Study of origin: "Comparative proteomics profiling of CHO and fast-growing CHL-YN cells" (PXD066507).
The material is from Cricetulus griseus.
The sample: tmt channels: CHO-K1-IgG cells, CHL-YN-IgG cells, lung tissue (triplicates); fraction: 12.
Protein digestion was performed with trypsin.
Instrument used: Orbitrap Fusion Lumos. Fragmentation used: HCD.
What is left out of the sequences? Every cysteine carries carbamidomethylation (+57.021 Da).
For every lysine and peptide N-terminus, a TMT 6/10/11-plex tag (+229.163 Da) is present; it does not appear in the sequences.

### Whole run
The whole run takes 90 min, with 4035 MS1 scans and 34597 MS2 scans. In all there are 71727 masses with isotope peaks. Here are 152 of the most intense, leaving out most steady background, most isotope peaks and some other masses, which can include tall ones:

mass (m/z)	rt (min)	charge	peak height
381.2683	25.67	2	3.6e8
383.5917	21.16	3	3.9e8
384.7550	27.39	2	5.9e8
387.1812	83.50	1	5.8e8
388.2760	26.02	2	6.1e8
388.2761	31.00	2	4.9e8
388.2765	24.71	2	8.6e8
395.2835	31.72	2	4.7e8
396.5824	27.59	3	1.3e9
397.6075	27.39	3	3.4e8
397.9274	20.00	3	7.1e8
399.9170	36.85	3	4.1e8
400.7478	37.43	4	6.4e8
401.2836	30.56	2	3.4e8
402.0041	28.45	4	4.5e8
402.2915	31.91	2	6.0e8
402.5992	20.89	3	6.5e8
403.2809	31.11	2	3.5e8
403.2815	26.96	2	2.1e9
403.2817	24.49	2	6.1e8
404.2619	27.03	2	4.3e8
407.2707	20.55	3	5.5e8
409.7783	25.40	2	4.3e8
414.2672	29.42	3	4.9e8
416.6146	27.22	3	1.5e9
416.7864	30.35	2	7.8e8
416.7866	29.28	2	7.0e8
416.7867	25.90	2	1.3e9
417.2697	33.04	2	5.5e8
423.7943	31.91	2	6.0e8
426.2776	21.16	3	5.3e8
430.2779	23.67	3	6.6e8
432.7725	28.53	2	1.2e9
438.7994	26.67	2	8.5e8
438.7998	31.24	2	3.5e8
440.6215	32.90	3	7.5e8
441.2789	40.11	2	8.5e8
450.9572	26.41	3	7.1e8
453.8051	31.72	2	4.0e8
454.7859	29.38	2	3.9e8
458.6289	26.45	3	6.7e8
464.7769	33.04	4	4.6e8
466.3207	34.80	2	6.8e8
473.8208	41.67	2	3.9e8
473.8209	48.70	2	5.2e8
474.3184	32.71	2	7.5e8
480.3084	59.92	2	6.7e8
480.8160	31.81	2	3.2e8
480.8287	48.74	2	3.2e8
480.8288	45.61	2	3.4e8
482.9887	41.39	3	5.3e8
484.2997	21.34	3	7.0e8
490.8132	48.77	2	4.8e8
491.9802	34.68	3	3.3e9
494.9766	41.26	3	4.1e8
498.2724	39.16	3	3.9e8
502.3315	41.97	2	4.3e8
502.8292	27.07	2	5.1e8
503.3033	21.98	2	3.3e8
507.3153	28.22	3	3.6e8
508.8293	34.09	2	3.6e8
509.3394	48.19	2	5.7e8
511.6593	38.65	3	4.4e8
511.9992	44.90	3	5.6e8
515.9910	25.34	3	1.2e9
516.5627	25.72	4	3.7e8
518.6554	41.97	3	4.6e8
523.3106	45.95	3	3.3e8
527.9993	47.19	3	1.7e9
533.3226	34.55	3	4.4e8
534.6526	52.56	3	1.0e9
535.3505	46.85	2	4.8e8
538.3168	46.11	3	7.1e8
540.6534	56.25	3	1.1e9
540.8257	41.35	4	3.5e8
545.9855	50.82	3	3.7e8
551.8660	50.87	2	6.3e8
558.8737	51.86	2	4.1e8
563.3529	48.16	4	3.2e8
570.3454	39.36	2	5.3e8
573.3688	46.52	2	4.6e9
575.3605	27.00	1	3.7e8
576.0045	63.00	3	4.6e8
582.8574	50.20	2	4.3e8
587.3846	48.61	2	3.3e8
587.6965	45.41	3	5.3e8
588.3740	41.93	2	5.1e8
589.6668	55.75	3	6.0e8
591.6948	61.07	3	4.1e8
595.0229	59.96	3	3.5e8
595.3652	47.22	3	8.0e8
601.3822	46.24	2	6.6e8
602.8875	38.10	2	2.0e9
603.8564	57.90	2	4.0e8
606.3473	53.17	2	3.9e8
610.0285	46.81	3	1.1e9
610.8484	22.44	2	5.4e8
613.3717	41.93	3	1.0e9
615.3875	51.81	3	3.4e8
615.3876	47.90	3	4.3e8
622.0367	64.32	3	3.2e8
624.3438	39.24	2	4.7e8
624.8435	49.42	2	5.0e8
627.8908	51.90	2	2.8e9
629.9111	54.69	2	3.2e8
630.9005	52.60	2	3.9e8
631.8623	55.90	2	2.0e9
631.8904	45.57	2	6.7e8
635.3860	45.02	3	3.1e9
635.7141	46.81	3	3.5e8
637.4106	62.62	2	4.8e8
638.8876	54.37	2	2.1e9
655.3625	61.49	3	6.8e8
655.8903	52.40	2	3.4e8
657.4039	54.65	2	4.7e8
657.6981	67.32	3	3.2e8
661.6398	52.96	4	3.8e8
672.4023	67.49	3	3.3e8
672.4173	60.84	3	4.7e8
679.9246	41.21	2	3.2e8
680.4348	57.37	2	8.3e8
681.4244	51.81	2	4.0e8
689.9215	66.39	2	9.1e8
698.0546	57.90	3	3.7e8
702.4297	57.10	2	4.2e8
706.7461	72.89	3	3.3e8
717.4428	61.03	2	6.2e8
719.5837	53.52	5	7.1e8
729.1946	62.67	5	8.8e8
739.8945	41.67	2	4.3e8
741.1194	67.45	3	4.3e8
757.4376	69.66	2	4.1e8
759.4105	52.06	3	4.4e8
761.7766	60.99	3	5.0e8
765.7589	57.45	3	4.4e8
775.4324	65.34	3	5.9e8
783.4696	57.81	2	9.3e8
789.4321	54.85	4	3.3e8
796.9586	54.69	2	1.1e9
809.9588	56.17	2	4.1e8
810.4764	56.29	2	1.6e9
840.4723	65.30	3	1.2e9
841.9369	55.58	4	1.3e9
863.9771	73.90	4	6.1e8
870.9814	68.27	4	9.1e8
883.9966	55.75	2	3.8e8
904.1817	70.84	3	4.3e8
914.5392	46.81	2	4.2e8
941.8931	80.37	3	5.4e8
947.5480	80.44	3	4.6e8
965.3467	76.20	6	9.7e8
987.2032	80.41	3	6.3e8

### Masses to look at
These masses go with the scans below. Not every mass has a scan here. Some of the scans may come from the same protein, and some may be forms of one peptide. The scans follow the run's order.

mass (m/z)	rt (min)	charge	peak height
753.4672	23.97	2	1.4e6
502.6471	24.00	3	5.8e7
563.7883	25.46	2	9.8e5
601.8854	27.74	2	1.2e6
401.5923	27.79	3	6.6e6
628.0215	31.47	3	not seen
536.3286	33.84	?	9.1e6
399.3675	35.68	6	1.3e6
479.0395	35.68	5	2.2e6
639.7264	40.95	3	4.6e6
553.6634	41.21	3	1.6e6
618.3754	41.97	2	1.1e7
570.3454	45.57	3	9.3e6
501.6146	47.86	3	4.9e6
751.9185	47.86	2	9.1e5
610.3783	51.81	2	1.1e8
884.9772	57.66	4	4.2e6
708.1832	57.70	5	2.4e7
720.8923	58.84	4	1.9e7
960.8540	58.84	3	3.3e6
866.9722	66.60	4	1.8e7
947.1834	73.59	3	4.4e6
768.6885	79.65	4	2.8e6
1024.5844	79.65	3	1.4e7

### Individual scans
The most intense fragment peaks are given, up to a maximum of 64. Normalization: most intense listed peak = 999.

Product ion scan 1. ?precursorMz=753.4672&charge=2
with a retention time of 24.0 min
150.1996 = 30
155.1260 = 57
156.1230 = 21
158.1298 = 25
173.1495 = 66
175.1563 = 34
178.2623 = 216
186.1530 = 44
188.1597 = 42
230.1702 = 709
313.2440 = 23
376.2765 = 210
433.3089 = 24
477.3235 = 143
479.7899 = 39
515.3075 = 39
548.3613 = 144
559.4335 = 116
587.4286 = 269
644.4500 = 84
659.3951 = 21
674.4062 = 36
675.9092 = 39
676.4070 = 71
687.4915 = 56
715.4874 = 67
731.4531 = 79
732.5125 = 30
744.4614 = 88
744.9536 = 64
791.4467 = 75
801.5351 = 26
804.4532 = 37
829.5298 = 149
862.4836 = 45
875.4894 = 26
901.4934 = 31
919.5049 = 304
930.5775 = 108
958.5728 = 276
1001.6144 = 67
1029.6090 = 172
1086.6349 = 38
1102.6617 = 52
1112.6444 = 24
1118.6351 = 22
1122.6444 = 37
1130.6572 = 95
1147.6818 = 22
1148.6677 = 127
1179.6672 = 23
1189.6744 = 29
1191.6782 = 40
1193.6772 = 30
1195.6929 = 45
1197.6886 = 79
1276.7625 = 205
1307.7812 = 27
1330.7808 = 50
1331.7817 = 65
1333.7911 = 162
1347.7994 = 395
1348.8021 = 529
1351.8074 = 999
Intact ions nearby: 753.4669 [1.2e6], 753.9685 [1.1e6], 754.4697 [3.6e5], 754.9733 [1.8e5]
Possible sequences:
1. KGANEATK - 99%
From: NHP2-like protein 1 (LOC100772188, A0A8C2MLV1)
Peaks accounted for:
  230.1702 intact tag
  919.5049 y7
  958.5728 b5
  587.4286 b1
  376.2765 y1
  1029.6090 b6
  829.5298 b4
  548.3613 y3
  477.3235 y2
  559.4335 a1
  930.5775 a5
  1130.6572 b7
  744.4614 parent-18(2+)
  644.4500 b2
  791.4467 y5
  1001.6144 a6
  715.4874 b3
  744.9536 parent-17(2+)
  687.4915 a3
  1102.6617 a7
  862.4836 y6
  515.3075 b6(2+)
  479.7899 b5(2+)
  901.4934 y7-18
  801.5351 a4
  1112.6444 b7-18
  659.3951 y4-18

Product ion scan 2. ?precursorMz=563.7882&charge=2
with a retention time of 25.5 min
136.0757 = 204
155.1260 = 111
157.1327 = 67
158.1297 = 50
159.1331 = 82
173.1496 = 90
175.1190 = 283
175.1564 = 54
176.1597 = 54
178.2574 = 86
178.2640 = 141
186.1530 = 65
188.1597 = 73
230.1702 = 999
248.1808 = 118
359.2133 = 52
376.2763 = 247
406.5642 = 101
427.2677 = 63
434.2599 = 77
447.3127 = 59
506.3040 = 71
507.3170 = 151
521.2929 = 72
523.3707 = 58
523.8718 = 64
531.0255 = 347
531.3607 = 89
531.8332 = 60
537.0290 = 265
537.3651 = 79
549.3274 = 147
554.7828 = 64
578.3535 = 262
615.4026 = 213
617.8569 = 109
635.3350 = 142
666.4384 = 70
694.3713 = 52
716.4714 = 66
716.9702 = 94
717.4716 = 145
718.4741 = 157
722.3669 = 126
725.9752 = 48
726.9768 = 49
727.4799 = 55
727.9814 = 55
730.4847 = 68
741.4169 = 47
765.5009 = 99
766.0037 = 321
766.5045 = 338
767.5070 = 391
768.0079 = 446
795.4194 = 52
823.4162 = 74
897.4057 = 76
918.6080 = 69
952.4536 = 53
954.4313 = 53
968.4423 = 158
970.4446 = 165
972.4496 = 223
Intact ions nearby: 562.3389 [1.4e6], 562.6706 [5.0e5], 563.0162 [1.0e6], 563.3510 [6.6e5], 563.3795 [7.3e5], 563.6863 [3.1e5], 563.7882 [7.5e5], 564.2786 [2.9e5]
Possible sequences:
1. GFSNSTER - 90%
From: Inactive tyrosine-protein kinase PEAK1 (Peak1, A0A9J7FWT7)
Peaks accounted for:
  230.1702 intact tag
  175.1190 y1
  635.3350 b4
  722.3669 b5
  434.2599 b2
  823.4162 b6
  521.2929 b3
  554.7828 parent-18(2+)
  952.4536 b7
  795.4194 a6
  694.3713 a5

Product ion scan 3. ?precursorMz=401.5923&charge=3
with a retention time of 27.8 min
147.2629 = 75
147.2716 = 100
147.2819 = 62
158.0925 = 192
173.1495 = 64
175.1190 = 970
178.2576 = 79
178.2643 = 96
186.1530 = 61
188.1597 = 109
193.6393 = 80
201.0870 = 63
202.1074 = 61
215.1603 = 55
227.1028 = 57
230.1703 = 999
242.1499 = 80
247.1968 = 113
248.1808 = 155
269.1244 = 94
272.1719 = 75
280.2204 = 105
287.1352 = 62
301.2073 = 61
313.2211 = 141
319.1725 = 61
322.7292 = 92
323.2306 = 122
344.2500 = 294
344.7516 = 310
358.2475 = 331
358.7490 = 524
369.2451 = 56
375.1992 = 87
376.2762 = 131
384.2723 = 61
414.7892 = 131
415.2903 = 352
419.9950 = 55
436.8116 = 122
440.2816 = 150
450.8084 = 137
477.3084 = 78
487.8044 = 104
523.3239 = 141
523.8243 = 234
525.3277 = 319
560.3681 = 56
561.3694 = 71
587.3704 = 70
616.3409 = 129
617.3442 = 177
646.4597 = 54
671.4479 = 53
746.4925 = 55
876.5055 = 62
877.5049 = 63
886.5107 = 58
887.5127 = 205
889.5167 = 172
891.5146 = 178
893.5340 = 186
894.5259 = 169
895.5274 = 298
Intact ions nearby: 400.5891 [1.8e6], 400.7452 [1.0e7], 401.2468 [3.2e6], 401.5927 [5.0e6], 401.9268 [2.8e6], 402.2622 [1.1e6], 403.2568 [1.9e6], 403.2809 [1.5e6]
Possible sequences:
1. KGALAER - 99%
From: RNA-binding protein 10 (I79_004977, G3H3Y6)
Peaks accounted for:
  230.1703 intact tag
  175.1190 y1
  358.2475 b3(2+)
  158.0925 y1-17
  414.7892 b4(2+)
  616.3409 y6
  322.7292 b2(2+)
  375.1992 y3
  242.1499 internal-GAL
  287.1352 y2-17

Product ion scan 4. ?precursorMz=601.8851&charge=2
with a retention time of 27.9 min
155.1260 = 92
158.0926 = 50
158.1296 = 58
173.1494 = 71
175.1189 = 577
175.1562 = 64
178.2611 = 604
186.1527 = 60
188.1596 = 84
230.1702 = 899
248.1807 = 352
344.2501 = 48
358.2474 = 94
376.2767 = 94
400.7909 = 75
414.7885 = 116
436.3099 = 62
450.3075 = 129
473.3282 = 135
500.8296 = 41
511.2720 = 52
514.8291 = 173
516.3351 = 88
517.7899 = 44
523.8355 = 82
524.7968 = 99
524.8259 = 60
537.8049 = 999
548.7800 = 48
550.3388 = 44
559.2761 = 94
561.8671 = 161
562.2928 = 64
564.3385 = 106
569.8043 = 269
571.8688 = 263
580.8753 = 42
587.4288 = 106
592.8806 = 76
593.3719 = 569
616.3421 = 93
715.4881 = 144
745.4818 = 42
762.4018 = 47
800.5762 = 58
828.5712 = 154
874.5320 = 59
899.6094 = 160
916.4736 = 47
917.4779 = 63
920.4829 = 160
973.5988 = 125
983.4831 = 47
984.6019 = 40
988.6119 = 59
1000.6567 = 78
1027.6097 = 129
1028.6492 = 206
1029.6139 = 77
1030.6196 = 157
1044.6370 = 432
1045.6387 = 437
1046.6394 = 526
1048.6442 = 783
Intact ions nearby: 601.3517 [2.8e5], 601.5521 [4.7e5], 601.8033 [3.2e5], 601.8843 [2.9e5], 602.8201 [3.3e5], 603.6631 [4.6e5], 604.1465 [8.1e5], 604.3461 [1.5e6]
Same neutral mass as scan 3, in a different charge state and at about the same time. The peaks in common include scan 3's b4(2+), y1 and y6.
Possible sequences:
1. KGALAER - 98%
From: RNA-binding protein 10 (I79_004977, G3H3Y6)
Peaks accounted for:
  230.1702 intact tag
  175.1189 y1
  593.3719 parent-17(2+)
  1028.6492 b6
  514.8291 b6(2+)
  899.6094 b5
  828.5712 b4
  715.4881 b3
  450.3075 b5(2+)
  414.7885 b4(2+)
  587.4288 b1
  616.3421 y6
  1000.6567 a6
  592.8806 parent-18(2+)
  800.5762 a4
  158.0926 y1-17

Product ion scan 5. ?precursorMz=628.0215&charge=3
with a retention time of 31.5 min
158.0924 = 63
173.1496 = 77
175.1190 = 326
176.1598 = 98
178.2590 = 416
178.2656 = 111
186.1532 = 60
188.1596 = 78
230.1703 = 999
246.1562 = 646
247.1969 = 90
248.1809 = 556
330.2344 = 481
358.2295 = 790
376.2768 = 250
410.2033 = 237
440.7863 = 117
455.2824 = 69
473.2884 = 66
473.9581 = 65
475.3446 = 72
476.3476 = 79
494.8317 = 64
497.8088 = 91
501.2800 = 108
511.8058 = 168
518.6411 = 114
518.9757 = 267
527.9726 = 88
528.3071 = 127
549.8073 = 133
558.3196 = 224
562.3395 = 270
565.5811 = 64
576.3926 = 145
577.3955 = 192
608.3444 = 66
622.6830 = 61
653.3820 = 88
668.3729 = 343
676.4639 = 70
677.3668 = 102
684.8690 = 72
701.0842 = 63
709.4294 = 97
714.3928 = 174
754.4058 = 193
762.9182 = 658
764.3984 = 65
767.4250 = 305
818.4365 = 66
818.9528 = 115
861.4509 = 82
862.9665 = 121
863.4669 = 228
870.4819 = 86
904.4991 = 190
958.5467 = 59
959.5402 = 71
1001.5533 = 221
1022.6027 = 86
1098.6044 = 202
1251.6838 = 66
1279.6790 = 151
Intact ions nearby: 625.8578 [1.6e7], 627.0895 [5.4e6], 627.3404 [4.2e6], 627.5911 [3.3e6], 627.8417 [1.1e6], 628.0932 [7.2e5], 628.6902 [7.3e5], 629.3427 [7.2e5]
Possible sequences:
1. QPPTNPPPRPPVEAR - 99%
From: Cytochrome b-245 light chain (I79_000233, G3GRT9)
Peaks accounted for:
  230.1703 intact tag
  358.2295 b1
  762.9182 y14(2+)
  246.1562 y2
  330.2344 a1
  668.3729 y6
  175.1190 y1
  767.4250 b5
  410.2033 internal-PPTN
  558.3196 y10(2+)
  1001.5533 y9-17
  1098.6044 y10-17
  754.4058 y14-17(2+)
  904.4991 y8-17
  714.3928 y13(2+)
  549.8073 y10-17(2+)
  818.9528 b13(2+)
  501.2800 y9-17(2+)
  653.3820 b4
  455.2824 b2
  158.0924 y1-17

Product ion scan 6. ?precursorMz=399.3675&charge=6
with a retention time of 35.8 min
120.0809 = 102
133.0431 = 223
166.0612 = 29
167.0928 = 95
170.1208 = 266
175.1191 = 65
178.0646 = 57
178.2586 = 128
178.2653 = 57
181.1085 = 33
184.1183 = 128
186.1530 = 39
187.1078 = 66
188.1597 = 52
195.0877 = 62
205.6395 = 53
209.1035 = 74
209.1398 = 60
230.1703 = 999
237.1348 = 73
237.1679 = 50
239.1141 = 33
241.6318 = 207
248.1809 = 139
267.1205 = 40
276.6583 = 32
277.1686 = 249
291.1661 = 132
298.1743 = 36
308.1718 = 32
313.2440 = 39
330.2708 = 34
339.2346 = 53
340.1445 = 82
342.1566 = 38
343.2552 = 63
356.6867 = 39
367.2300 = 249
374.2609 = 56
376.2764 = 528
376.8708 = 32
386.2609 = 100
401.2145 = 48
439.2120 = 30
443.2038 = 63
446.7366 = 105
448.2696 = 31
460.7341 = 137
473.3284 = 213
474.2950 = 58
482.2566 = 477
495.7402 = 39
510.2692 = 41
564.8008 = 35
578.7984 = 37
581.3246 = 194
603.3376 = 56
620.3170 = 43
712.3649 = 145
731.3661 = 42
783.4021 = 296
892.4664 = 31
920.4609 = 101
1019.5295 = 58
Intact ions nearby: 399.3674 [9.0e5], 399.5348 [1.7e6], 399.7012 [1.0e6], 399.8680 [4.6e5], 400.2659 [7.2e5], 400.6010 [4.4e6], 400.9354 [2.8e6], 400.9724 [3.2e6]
Possible sequences:
1. HDVMAHVHTFGHCCPK - 99%
From: Adenylosuccinate lyase (ADSL, D0UZH8)
Peaks accounted for:
  230.1703 intact tag
  376.2764 y1
  482.2566 b2
  783.4021 b5
  367.2300 b1
  133.0431 imm. C(cam)
  473.3284 y2
  241.6318 b2(2+)
  581.3246 b3
  712.3649 b4
  460.7341 b6(2+)
  291.1661 b3(2+)
  184.1183 b1(2+)
  120.0809 imm. F
  920.4609 b6
  167.0928 internal-GH-28
  340.1445 internal-MAH
  209.1035 internal-AH
  237.1348 internal-HV
  443.2038 internal-HTFG
  195.0877 internal-GH
  209.1398 internal-HV-28
  1019.5295 b7
  339.2346 a1
  237.1679 y2(2+)
  620.3170 b9-18(2+)
  731.3661 b11(2+)
  510.2692 b7(2+)
  356.6867 b4(2+)
  342.1566 internal-FGH
  578.7984 b8(2+)
  181.1085 internal-AH-28
  239.1141 internal-HT
  308.1718 internal-AHV
  892.4664 a6
  439.2120 internal-VMAH

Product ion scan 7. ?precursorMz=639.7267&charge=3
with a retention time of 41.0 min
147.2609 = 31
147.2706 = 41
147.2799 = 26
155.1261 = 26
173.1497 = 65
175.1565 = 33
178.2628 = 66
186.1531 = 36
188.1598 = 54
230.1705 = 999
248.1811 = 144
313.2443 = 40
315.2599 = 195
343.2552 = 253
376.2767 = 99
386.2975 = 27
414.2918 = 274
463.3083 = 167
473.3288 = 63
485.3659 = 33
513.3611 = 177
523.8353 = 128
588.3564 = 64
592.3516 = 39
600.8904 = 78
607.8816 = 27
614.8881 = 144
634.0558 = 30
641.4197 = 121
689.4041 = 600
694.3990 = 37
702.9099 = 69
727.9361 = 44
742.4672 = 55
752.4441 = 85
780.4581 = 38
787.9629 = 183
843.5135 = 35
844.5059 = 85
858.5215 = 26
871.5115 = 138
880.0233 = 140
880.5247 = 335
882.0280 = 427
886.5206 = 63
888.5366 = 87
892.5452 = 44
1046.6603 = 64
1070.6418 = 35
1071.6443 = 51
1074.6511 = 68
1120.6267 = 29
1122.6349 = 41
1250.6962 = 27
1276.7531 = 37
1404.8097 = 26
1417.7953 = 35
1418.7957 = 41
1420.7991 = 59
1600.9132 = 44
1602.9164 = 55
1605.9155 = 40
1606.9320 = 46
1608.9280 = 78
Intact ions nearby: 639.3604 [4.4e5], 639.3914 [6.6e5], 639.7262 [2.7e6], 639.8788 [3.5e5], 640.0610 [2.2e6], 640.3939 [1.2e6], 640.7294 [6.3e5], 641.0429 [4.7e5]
Possible sequences:
1. IAVQTEKPESK - 99%
From: Inactive tyrosine-protein kinase PEAK1 (Peak1, A0A9J7FWT7)
Peaks accounted for:
  230.1705 intact tag
  689.4041 y4
  414.2918 b2
  343.2552 b1
  315.2599 a1
  787.9629 y10(2+)
  513.3611 b3
  463.3083 y2
  614.8881 b7(2+)
  871.5115 b6
  523.8353 y5(2+)
  641.4197 b4
  376.2767 y1
  752.4441 y9(2+)
  702.9099 y8(2+)
  588.3564 y6(2+)
  1046.6603 y5
  742.4672 b5
  727.9361 b9(2+)
  592.3516 y3
  1276.7531 y7
  694.3990 y8-17(2+)
  843.5135 a6
  485.3659 a3
  634.0558 parent-17(3+)
  386.2975 a2
  1404.8097 y8

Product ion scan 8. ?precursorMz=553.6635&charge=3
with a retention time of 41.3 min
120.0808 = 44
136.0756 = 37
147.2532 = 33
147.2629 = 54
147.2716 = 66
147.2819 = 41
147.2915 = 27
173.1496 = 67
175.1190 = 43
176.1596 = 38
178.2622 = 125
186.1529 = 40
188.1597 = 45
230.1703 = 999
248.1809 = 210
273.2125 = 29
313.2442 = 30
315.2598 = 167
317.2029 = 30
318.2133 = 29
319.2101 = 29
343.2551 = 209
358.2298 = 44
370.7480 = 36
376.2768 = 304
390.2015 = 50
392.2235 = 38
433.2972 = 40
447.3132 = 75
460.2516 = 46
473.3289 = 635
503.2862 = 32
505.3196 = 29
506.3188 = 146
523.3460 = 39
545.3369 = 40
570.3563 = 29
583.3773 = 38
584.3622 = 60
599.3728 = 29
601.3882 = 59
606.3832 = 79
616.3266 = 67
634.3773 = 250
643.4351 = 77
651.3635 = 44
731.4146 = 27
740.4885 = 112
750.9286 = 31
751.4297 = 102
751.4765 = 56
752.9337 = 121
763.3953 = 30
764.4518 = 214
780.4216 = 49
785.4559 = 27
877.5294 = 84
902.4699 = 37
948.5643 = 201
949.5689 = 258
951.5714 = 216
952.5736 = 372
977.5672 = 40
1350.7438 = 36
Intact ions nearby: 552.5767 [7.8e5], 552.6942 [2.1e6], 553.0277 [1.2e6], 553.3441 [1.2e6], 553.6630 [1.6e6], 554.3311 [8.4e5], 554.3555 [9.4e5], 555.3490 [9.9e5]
Possible sequences:
1. NTGNFRPPVAK - 90%
From: Inactive tyrosine-protein kinase PEAK1 (Peak1, A0A9J7FWT7)
Peaks accounted for:
  230.1703 intact tag
  376.2768 y1
  740.4885 y5
  643.4351 y4
  447.3132 y2
  616.3266 b4
  460.2516 b6(2+)
  120.0808 imm. F
  902.4699 b6-17
  370.7480 y5(2+)
  763.3953 b5

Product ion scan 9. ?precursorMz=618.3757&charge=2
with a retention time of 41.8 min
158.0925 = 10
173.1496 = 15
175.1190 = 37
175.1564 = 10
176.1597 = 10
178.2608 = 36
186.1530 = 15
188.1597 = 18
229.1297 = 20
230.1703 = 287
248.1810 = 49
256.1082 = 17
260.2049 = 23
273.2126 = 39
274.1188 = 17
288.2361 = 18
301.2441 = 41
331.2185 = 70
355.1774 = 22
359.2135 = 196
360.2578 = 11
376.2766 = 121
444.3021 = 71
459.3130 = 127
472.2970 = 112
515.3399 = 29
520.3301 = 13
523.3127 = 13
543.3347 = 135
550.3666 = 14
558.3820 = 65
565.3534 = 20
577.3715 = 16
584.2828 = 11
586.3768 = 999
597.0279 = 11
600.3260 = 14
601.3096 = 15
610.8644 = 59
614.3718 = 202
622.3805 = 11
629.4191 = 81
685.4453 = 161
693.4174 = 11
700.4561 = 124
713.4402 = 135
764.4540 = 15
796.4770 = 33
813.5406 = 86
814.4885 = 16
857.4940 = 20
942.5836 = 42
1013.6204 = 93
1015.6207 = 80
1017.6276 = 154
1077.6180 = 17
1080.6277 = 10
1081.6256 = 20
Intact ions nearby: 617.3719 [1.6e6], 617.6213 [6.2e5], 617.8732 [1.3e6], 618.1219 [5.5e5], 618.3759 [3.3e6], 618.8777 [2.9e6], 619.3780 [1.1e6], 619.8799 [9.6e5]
Possible sequences:
1. EIAAVM[Oxidation]K - 99%
From: Aspartate aminotransferase (A0A8C2MQQ8)
Peaks accounted for:
  586.3768 a4
  230.1703 intact tag
  614.3718 b4
  359.2135 b1
  685.4453 a5
  543.3347 b3
  713.4402 b5
  459.3130 y2-64
  700.4561 y5-64
  376.2766 y1
  472.2970 b2
  813.5406 y6-64
  629.4191 y4-64
  444.3021 a2
  331.2185 a1
  558.3820 y3-64
  796.4770 b6-64
  515.3399 a3
  764.4540 y5
  523.3127 y2
  622.3805 y3
  693.4174 y4

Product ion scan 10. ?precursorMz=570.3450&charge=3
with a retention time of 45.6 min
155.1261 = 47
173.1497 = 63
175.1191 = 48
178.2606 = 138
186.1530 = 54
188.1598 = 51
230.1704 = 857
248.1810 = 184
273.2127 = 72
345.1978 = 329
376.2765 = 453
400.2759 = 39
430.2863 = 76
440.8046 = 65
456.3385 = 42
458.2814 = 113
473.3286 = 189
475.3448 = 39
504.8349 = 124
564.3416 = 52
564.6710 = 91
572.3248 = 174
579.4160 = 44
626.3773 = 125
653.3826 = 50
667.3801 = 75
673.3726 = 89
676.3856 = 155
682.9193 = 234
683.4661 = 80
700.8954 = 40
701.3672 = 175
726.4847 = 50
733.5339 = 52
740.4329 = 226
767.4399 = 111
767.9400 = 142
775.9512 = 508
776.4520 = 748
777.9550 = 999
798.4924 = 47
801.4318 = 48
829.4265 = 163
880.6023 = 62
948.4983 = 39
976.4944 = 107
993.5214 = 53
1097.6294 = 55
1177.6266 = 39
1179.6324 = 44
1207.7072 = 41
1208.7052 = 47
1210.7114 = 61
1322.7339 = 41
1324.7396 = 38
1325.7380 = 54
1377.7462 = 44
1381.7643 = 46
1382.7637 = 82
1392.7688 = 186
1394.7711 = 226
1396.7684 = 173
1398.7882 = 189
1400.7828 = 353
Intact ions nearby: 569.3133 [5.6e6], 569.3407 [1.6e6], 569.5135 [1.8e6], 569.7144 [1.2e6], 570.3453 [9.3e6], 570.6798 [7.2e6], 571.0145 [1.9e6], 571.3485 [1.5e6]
Possible sequences:
1. DLNEQFKK - 99%
From: Cullin-1 (Cul1, G3GXG0)
Peaks accounted for:
  230.1704 intact tag
  376.2765 y1
  345.1978 b1
  682.9193 y7(2+)
  701.3672 b4
  572.3248 b3
  829.4265 b5
  626.3773 y6(2+)
  504.8349 y4(2+)
  458.2814 b2
  976.4944 b6
  564.6710 parent-17(3+)
  673.3726 a4
  430.2863 a2
  667.3801 b7(2+)
  440.8046 y3(2+)
  880.6023 y3
  564.3416 parent-18(3+)
  733.5339 y2
  801.4318 a5
  948.4983 a6

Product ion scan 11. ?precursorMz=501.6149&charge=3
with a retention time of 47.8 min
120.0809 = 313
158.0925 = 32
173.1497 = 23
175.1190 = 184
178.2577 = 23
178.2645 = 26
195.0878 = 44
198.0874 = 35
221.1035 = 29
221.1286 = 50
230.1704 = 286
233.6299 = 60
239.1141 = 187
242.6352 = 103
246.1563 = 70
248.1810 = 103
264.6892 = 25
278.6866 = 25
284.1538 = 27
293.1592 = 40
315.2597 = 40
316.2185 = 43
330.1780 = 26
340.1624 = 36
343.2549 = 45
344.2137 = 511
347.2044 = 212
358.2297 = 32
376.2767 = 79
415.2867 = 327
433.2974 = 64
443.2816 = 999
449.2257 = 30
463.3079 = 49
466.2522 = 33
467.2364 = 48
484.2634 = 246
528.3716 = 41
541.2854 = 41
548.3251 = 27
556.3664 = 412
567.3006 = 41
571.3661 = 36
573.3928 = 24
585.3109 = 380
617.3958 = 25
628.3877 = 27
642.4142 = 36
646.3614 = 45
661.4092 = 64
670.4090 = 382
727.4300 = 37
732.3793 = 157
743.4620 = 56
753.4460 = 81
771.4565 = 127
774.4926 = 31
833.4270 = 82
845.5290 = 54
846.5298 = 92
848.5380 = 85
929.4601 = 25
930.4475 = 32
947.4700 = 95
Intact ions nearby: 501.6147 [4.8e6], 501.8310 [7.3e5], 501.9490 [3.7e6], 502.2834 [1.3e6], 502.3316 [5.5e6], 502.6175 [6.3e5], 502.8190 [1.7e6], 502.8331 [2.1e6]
Possible sequences:
1. NVINTFTHTAR - 99%
From: NADPH:adrenodoxin oxidoreductase, mitochondrial (Fdxr, A0A8C2LAK7)
Peaks accounted for:
  443.2816 b2
  344.2137 b1
  556.3664 b3
  670.4090 b4
  585.3109 y5
  415.2867 a2
  120.0809 imm. F
  230.1704 intact tag
  484.2634 y4
  347.2044 y3
  239.1141 internal-TH
  175.1190 y1
  732.3793 y6
  771.4565 b5
  242.6352 y4(2+)
  947.4700 y8
  833.4270 y7
  753.4460 b5-18
  246.1563 y2
  233.6299 y4-18(2+)
  743.4620 a5
  467.2364 y4-17
  316.2185 a1
  528.3716 a3
  567.3006 y5-18
  293.1592 y5(2+)
  642.4142 a4
  340.1624 internal-THT
  466.2522 y4-18
  158.0925 y1-17
  930.4475 y8-17
  221.1035 internal-TH-18
  284.1538 y5-18(2+)
  330.1780 y3-17
  929.4601 y8-18

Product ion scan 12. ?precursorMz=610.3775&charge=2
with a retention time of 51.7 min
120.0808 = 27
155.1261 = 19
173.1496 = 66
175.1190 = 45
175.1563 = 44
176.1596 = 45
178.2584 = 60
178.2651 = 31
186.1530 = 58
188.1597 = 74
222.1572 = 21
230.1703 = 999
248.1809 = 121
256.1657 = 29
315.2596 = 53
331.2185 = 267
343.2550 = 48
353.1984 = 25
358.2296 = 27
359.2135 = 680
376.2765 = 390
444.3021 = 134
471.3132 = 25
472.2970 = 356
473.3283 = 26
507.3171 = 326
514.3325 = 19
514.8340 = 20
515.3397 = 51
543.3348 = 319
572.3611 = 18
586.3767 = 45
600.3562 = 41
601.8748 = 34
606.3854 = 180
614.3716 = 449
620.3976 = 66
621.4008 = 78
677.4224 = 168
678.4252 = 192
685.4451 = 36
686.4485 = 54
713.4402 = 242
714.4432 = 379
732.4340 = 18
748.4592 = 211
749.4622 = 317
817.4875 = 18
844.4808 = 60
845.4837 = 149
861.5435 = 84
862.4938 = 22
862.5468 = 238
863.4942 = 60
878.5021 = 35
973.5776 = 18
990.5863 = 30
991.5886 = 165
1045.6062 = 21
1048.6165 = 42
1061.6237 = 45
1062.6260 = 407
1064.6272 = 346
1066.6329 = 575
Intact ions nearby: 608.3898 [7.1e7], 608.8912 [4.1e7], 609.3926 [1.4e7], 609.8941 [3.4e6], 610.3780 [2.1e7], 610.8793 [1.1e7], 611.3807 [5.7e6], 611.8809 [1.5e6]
Compared with scan 9, the neutral mass is about 16.00 Da lighter. Shared peaks include that scan's b1, b2, b3, b4, b5 and y1. Shifted by that mass: that scan's y2 to 507.3171, y3 to 606.3854, y4 to 677.4224, y5 to 748.4592.
Possible sequences:
1. EIAAVMK - 99%
From: Aspartate aminotransferase (A0A8C2MQQ8)
Peaks accounted for:
  230.1703 intact tag
  359.2135 b1
  614.3716 b4
  376.2765 y1
  472.2970 b2
  507.3171 y2
  543.3348 b3
  331.2185 a1
  713.4402 b5
  748.4592 y5
  606.3854 y3
  677.4224 y4
  444.3021 a2
  861.5435 y6
  844.4808 b6
  515.3397 a3
  586.3767 a4
  685.4451 a5
  256.1657 internal-IAA

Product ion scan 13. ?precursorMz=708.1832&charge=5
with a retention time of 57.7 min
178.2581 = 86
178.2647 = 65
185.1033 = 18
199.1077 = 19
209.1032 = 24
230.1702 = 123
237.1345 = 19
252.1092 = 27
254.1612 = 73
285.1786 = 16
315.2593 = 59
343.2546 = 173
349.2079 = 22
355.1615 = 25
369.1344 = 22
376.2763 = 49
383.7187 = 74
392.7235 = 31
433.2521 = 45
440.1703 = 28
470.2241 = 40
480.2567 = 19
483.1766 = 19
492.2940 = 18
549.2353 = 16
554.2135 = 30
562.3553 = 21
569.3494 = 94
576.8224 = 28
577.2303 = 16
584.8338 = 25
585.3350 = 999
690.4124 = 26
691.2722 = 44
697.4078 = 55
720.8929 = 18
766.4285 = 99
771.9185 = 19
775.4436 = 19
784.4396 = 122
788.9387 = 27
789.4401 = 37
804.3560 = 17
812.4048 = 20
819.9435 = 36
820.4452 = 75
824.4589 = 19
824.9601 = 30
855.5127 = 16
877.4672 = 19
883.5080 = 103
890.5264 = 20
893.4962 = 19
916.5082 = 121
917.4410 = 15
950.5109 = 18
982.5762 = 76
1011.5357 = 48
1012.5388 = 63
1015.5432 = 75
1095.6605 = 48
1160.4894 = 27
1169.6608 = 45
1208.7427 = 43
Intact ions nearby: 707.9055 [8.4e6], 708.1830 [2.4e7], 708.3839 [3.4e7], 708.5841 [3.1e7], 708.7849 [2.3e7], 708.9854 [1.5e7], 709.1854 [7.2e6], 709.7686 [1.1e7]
Possible sequences:
1. IPEQSVVLLHACAHNPTGVDPRPEQWK - 99%
From: Aspartate aminotransferase (A0A8C2MQQ8)
Peaks accounted for:
  585.3350 y7(2+)
  343.2546 b1
  230.1702 intact tag
  784.4396 b5
  916.5082 y5
  883.5080 b6
  766.4285 b5-18
  569.3494 b3
  982.5762 b7
  254.1612 internal-PR
  315.2593 a1
  697.4078 b4
  376.2763 y1
  1095.6605 b8
  1169.6608 y7
  1208.7427 b9
  470.2241 internal-PTGVD
  789.4401 b12(2+) M+1
  819.9435 y12(2+)
  824.9601 b13(2+) M+1
  576.8224 y7-17(2+)
  440.1703 internal-HACA
  788.9387 b12(2+)
  252.1092 internal-HN
  690.4124 y3
  355.1615 internal-PEQ
  209.1032 internal-HA
  369.1344 internal-HAC
  562.3553 y2
  199.1077 internal-PT
  480.2567 internal-PRPE
  483.1766 internal-CAHN
  824.4589 b13(2+)
  720.8929 y10(2+)
  855.5127 a6

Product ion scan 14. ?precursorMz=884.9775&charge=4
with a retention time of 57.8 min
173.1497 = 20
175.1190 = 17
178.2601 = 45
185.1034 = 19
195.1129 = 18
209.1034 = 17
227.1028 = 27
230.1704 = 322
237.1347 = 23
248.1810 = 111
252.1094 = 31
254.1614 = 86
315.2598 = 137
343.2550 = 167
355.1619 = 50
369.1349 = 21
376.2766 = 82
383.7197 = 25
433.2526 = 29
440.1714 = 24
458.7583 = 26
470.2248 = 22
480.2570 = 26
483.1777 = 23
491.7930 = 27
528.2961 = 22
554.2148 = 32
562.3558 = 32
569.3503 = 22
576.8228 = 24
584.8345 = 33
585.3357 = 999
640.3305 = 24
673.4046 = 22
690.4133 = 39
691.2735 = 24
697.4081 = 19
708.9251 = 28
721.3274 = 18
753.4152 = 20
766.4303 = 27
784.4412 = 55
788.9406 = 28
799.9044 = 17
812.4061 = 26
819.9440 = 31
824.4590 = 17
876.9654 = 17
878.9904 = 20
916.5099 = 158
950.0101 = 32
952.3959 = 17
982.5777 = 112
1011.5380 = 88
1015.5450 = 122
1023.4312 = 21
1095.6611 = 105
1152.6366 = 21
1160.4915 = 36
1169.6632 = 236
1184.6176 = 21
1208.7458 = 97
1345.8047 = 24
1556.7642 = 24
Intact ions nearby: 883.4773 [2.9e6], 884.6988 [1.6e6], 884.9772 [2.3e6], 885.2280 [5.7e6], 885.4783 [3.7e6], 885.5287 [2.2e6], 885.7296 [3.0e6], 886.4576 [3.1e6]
Same neutral mass as scan 13, at another charge and at about the same time. Recurring here: scan 13's b13(2+), y1, y2, y3, y5, y7, y7(2+) and y12(2+).
Possible sequences:
1. IPEQSVVLLHACAHNPTGVDPRPEQWK - 99%
From: Aspartate aminotransferase (A0A8C2MQQ8)
Peaks accounted for:
  585.3357 y7(2+)
  230.1704 intact tag
  1169.6632 y7
  343.2550 b1
  916.5099 y5
  315.2598 a1
  982.5777 b7
  1095.6611 b8
  1208.7458 b9
  254.1614 internal-PR
  376.2766 y1
  784.4412 b5
  355.1619 internal-PEQ
  690.4133 y3
  562.3558 y2
  950.0101 b15(2+)
  252.1094 internal-HN
  819.9440 y12(2+)
  708.9251 b11(2+)
  788.9406 b12(2+)
  227.1028 internal-PE
  766.4303 b5-18
  480.2570 internal-PRPE
  458.7583 y5(2+)
  1345.8047 b10
  576.8228 y7-17(2+)
  640.3305 internal-PEQSVV
  440.1714 internal-HACA
  483.1777 internal-CAHN
  528.2961 y6-17(2+)
  673.4046 b10(2+)
  470.2248 internal-PTGVD
  569.3503 b3
  1152.6366 y7-17
  1184.6176 b20(2+)
  369.1349 internal-HAC
  697.4081 b4
  876.9654 y13(2+)
  209.1034 internal-HA
  824.4590 b13(2+)

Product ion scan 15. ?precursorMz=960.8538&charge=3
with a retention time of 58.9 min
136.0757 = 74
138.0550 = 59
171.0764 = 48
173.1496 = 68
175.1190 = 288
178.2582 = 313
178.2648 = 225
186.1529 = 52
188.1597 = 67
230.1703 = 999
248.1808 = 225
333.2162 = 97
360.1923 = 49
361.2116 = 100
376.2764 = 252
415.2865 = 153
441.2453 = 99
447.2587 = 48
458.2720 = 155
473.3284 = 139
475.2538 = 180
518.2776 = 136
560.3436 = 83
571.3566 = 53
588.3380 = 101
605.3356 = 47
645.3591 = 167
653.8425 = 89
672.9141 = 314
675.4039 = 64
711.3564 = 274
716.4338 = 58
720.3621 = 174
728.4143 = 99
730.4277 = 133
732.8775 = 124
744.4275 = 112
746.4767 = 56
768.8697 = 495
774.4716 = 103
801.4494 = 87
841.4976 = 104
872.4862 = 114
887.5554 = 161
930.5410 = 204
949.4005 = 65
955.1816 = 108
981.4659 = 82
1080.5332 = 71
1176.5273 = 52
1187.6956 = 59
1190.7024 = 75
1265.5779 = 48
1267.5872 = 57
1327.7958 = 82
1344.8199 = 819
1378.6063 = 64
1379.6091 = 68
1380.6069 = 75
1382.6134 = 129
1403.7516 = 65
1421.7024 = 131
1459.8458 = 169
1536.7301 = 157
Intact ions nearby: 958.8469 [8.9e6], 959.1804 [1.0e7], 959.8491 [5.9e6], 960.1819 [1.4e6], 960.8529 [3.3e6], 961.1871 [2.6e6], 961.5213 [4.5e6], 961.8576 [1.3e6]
Possible sequences:
1. MNLGVGAYRDDN[Deamidated]GKPYVLPSVR - 99%
From: Aspartate aminotransferase (A0A8C2MQQ8)
Peaks accounted for:
  230.1703 intact tag
  1344.8199 y10
  768.8697 b12(2+)
  672.9141 y10(2+)
  175.1190 y1
  711.3564 b11(2+)
  930.5410 y8
  475.2538 b2
  1459.8458 y11
  645.3591 b4
  1536.7301 b12
  458.2720 y4
  415.2865 internal-GK
  730.4277 y11(2+)
  1421.7024 b11
  872.4862 b7
  744.4275 b5
  955.1816 parent-17(3+)
  588.3380 b3
  361.2116 b1
  441.2453 y4-17
  333.2162 a1
  653.8425 b10(2+)
  801.4494 b6
  560.3436 a3
  1327.7958 y10-17
  136.0757 imm. Y
  675.4039 internal-GKPY
  716.4338 a5
  571.3566 y5
  360.1923 internal-PYV
  447.2587 a2

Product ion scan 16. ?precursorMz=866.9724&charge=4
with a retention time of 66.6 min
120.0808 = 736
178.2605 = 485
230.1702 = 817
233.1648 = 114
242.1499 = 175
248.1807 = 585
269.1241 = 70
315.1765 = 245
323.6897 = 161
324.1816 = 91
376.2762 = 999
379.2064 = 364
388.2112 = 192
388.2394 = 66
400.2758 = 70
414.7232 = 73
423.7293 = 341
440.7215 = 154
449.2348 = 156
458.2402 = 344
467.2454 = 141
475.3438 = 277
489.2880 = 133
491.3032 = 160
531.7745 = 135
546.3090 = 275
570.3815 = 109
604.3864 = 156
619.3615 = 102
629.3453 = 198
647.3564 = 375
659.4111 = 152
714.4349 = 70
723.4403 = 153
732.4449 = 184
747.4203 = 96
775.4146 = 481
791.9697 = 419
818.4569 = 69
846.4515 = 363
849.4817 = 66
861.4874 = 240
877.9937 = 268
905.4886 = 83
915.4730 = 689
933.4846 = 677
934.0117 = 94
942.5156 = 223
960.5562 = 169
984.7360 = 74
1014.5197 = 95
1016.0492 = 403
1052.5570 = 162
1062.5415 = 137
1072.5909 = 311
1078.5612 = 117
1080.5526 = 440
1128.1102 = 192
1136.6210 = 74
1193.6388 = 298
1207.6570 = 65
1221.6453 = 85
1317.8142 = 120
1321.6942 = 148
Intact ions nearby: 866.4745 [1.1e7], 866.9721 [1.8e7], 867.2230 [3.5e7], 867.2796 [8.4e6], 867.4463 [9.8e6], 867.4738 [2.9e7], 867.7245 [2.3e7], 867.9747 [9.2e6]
Possible sequences:
1. GTTGTQASFLQLFEGDHQKVEQLDK - 99%
From: Adenylosuccinate lyase (ADSL, D0UZH8)
Peaks accounted for:
  376.2762 y1
  230.1702 intact tag
  120.0808 imm. F
  915.4730 b8-18
  933.4846 b8
  775.4146 b6
  1080.5526 b9
  791.9697 y9(2+)
  1016.0492 y13(2+)
  647.3564 b5
  846.4515 b7
  1072.5909 y14(2+)
  1193.6388 b10
  546.3090 b4
  877.9937 y11(2+)
  861.4874 y5
  942.5156 y12(2+)
  629.3453 b5-18
  1128.1102 y15-17(2+)
  732.4449 y4
  242.1499 internal-LQ
  960.5562 y6
  1052.5570 a9
  491.3032 y2
  604.3864 y3
  723.4403 y8(2+)
  659.4111 y7(2+)
  1321.6942 b11
  1062.5415 b9-18
  489.2880 b3
  1317.8142 y7
  619.3615 a5
  747.4203 a6
  905.4886 a8
  1136.6210 y15(2+)
  714.4349 y4-18
  818.4569 a7
  849.4817 y10(2+)
  388.2394 b2

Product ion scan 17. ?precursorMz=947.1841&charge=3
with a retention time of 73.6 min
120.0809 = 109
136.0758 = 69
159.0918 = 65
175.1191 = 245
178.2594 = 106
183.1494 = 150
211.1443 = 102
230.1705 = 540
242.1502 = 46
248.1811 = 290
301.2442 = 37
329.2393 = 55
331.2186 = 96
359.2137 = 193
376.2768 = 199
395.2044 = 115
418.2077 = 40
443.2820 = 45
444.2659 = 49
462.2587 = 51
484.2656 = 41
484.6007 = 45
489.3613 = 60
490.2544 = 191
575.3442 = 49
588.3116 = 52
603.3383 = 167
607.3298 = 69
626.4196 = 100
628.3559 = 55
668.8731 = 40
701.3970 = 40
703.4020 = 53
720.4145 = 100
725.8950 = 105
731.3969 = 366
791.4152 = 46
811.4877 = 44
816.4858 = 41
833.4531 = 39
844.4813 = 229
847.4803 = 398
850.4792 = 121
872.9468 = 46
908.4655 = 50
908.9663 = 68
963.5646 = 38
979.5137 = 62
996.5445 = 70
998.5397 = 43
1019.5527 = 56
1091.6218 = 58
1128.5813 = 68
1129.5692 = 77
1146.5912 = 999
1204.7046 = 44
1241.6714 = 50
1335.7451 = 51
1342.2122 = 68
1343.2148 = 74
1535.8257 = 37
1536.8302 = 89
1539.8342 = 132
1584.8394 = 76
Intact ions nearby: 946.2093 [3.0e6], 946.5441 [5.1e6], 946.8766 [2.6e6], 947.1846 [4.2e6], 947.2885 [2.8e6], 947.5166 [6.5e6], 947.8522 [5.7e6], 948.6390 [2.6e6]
Possible sequences:
1. EMIQLPGTRPILDPSNFLGLQDR - 99%
From: NADPH:adrenodoxin oxidoreductase, mitochondrial (Fdxr, A0A8C2LAK7)
Peaks accounted for:
  1146.5912 y10
  230.1705 intact tag
  847.4803 b13(2+)
  731.3969 b4
  175.1191 y1
  844.4813 b5
  359.2137 b1
  490.2544 b2
  603.3383 b3
  183.1494 internal-LP-28
  120.0809 imm. F
  211.1443 internal-LP
  331.2186 a1
  1129.5692 y10-17
  1584.8394 y14
  996.5445 b16(2+)
  1128.5813 y10-18
  628.3559 b9(2+)
  703.4020 a4
  588.3116 y5
  462.2587 a2
  575.3442 a3
  242.1502 internal-IQ
  816.4858 a5
  701.3970 y6
  418.2077 y3

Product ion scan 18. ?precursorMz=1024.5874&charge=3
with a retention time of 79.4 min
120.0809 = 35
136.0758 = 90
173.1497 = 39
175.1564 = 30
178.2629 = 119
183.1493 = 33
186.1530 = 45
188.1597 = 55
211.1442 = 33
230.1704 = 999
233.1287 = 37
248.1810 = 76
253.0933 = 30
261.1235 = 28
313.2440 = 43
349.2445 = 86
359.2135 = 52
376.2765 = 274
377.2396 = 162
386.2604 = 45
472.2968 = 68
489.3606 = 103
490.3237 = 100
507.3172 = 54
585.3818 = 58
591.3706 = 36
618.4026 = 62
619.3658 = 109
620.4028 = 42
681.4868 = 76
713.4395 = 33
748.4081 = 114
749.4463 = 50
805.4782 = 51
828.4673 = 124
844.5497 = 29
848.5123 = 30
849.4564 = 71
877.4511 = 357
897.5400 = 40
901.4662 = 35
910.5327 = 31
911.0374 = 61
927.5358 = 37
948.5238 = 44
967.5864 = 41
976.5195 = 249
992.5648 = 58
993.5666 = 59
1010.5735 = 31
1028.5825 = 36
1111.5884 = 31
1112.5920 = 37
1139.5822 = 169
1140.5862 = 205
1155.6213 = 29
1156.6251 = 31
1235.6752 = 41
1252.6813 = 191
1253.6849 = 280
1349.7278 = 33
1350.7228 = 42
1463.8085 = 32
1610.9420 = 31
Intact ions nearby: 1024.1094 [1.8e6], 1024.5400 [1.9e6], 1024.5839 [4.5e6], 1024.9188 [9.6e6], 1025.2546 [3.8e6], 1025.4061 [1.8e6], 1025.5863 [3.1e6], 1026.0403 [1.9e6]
Possible sequences:
1. FLEEEVYPLLKPYGSVMELK - 99%
From: Adenylosuccinate lyase (ADSL, D0UZH8)
Peaks accounted for:
  230.1704 intact tag
  877.4511 b5
  1253.6849 y9 M+1
  376.2765 y1
  976.5195 b6
  1140.5862 b7 M+1
  1252.6813 y9
  1139.5822 b7
  377.2396 b1
  748.4081 b4
  619.3658 b3
  489.3606 y2
  490.3237 b2
  136.0758 imm. Y
  349.2445 a1
  681.4868 internal-PLLK
  849.4564 a5
  618.4026 y3
  911.0374 b11(2+) M+1
  993.5666 y7 M+1
  992.5648 y7
  805.4782 y10(2+)
  749.4463 y4
  948.5238 a6
  1350.7228 b9 M+1
  233.1287 internal-YP-28
  1112.5920 a7 M+1
  591.3706 a3
  120.0809 imm. F
  183.1493 internal-PL-28
  1349.7278 b9
  211.1442 internal-PL
  1111.5884 a7
  1156.6251 y8 M+1
  910.5327 b11(2+)
  848.5123 y5
  1155.6213 y8
  261.1235 internal-YP

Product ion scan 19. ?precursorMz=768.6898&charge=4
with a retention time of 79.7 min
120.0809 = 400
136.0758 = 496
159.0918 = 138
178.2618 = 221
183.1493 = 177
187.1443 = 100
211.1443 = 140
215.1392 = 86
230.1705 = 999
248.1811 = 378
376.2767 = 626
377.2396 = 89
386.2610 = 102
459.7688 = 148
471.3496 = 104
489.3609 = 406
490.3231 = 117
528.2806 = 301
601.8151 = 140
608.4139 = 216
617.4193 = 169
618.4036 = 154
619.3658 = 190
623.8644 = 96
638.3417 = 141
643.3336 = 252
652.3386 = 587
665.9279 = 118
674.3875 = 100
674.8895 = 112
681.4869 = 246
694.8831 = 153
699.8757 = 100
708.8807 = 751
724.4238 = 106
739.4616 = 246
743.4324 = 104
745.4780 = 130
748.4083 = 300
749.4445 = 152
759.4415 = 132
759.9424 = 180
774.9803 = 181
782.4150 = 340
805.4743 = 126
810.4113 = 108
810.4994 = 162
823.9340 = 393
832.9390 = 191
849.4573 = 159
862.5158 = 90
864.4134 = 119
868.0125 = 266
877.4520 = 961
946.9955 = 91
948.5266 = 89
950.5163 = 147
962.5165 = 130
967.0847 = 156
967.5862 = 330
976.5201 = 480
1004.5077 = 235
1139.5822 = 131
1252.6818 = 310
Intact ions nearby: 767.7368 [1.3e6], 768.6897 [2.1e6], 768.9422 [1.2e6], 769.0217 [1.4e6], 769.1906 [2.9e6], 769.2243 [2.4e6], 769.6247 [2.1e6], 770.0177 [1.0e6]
The same neutral mass as scan 18, at another charge and at about the same time. The peaks in common include scan 18's b6, b7, y1, y2, y3, y4, y9 and y10(2+).
Possible sequences:
1. FLEEEVYPLLKPYGSVMELK - 99%
From: Adenylosuccinate lyase (ADSL, D0UZH8)
Peaks accounted for:
  230.1705 intact tag
  877.4520 b5
  376.2767 y1
  136.0758 imm. Y
  976.5201 b6
  489.3609 y2
  120.0809 imm. F
  967.5862 y13(2+) M+1
  1252.6818 y9
  748.4083 b4
  681.4869 internal-PLLK
  619.3658 b3
  849.4573 a5
  967.0847 y13(2+)
  618.4036 y3
  749.4445 y4
  1139.5822 b7
  805.4743 y10(2+)
  490.3231 b2
  471.3496 y2-18
  377.2396 b1
  948.5266 a6

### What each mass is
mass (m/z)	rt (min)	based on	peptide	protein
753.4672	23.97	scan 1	KGANEATK	NHP2-like protein 1 (A0A8C2MLV1)
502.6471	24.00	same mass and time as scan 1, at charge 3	KGANEATK	NHP2-like protein 1 (A0A8C2MLV1)
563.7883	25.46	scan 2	GFSNSTER	Peak1
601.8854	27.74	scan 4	KGALAER	RNA-binding protein 10 (G3H3Y6)
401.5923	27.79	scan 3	KGALAER	RNA-binding protein 10 (G3H3Y6)
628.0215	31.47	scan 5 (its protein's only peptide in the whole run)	QPPTNPPPRPPVEAR	Cytochrome b-245 light chain (G3GRT9) (rests on one peptide)
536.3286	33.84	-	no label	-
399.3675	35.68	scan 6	HDVMAHVHTFGHCCPK	ADSL
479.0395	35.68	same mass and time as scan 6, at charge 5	HDVMAHVHTFGHCCPK	ADSL
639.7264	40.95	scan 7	IAVQTEKPESK	Peak1
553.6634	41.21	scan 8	NTGNFRPPVAK	Peak1
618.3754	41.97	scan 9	EIAAVM[Oxidation]K	Aspartate aminotransferase (A0A8C2MQQ8)
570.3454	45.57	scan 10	DLNEQFKK	Cul1
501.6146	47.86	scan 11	NVINTFTHTAR	Fdxr
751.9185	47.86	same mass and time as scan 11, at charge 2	NVINTFTHTAR	Fdxr
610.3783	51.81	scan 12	EIAAVMK	Aspartate aminotransferase (A0A8C2MQQ8)
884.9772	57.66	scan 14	IPEQSVVLLHACAHNPTGVDPRPEQWK	Aspartate aminotransferase (A0A8C2MQQ8)
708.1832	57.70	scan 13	IPEQSVVLLHACAHNPTGVDPRPEQWK	Aspartate aminotransferase (A0A8C2MQQ8)
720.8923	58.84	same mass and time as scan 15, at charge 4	MNLGVGAYRDDN[Deamidated]GKPYVLPSVR	Aspartate aminotransferase (A0A8C2MQQ8)
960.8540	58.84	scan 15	MNLGVGAYRDDN[Deamidated]GKPYVLPSVR	Aspartate aminotransferase (A0A8C2MQQ8)
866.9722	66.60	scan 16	GTTGTQASFLQLFEGDHQKVEQLDK	ADSL
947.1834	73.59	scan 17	EMIQLPGTRPILDPSNFLGLQDR	Fdxr
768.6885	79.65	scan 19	FLEEEVYPLLKPYGSVMELK	ADSL
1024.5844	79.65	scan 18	FLEEEVYPLLKPYGSVMELK	ADSL

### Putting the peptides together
- Scans 2, 7 and 8: 3 peptides of Inactive tyrosine-protein kinase PEAK1 (Peak1, A0A9J7FWT7). These scans cover residues 57-67, 429-439 and 687-694 of its 1735 residues.
- Scans 6, 16, 18 and 19: 3 peptides of Adenylosuccinate lyase (ADSL, D0UZH8). These scans cover residues 86-101, 200-224 and 460-479 of its 484 residues.
- Scans 9, 12, 13, 14 and 15: 3 peptides of Aspartate aminotransferase (A0A8C2MQQ8). These scans cover residues 60-81 and 201-234 of its 436 residues.
- Scans 11 and 17: 2 peptides of NADPH:adrenodoxin oxidoreductase, mitochondrial (Fdxr, A0A8C2LAK7). These scans cover residues 93-103 and 245-267 of its 493 residues.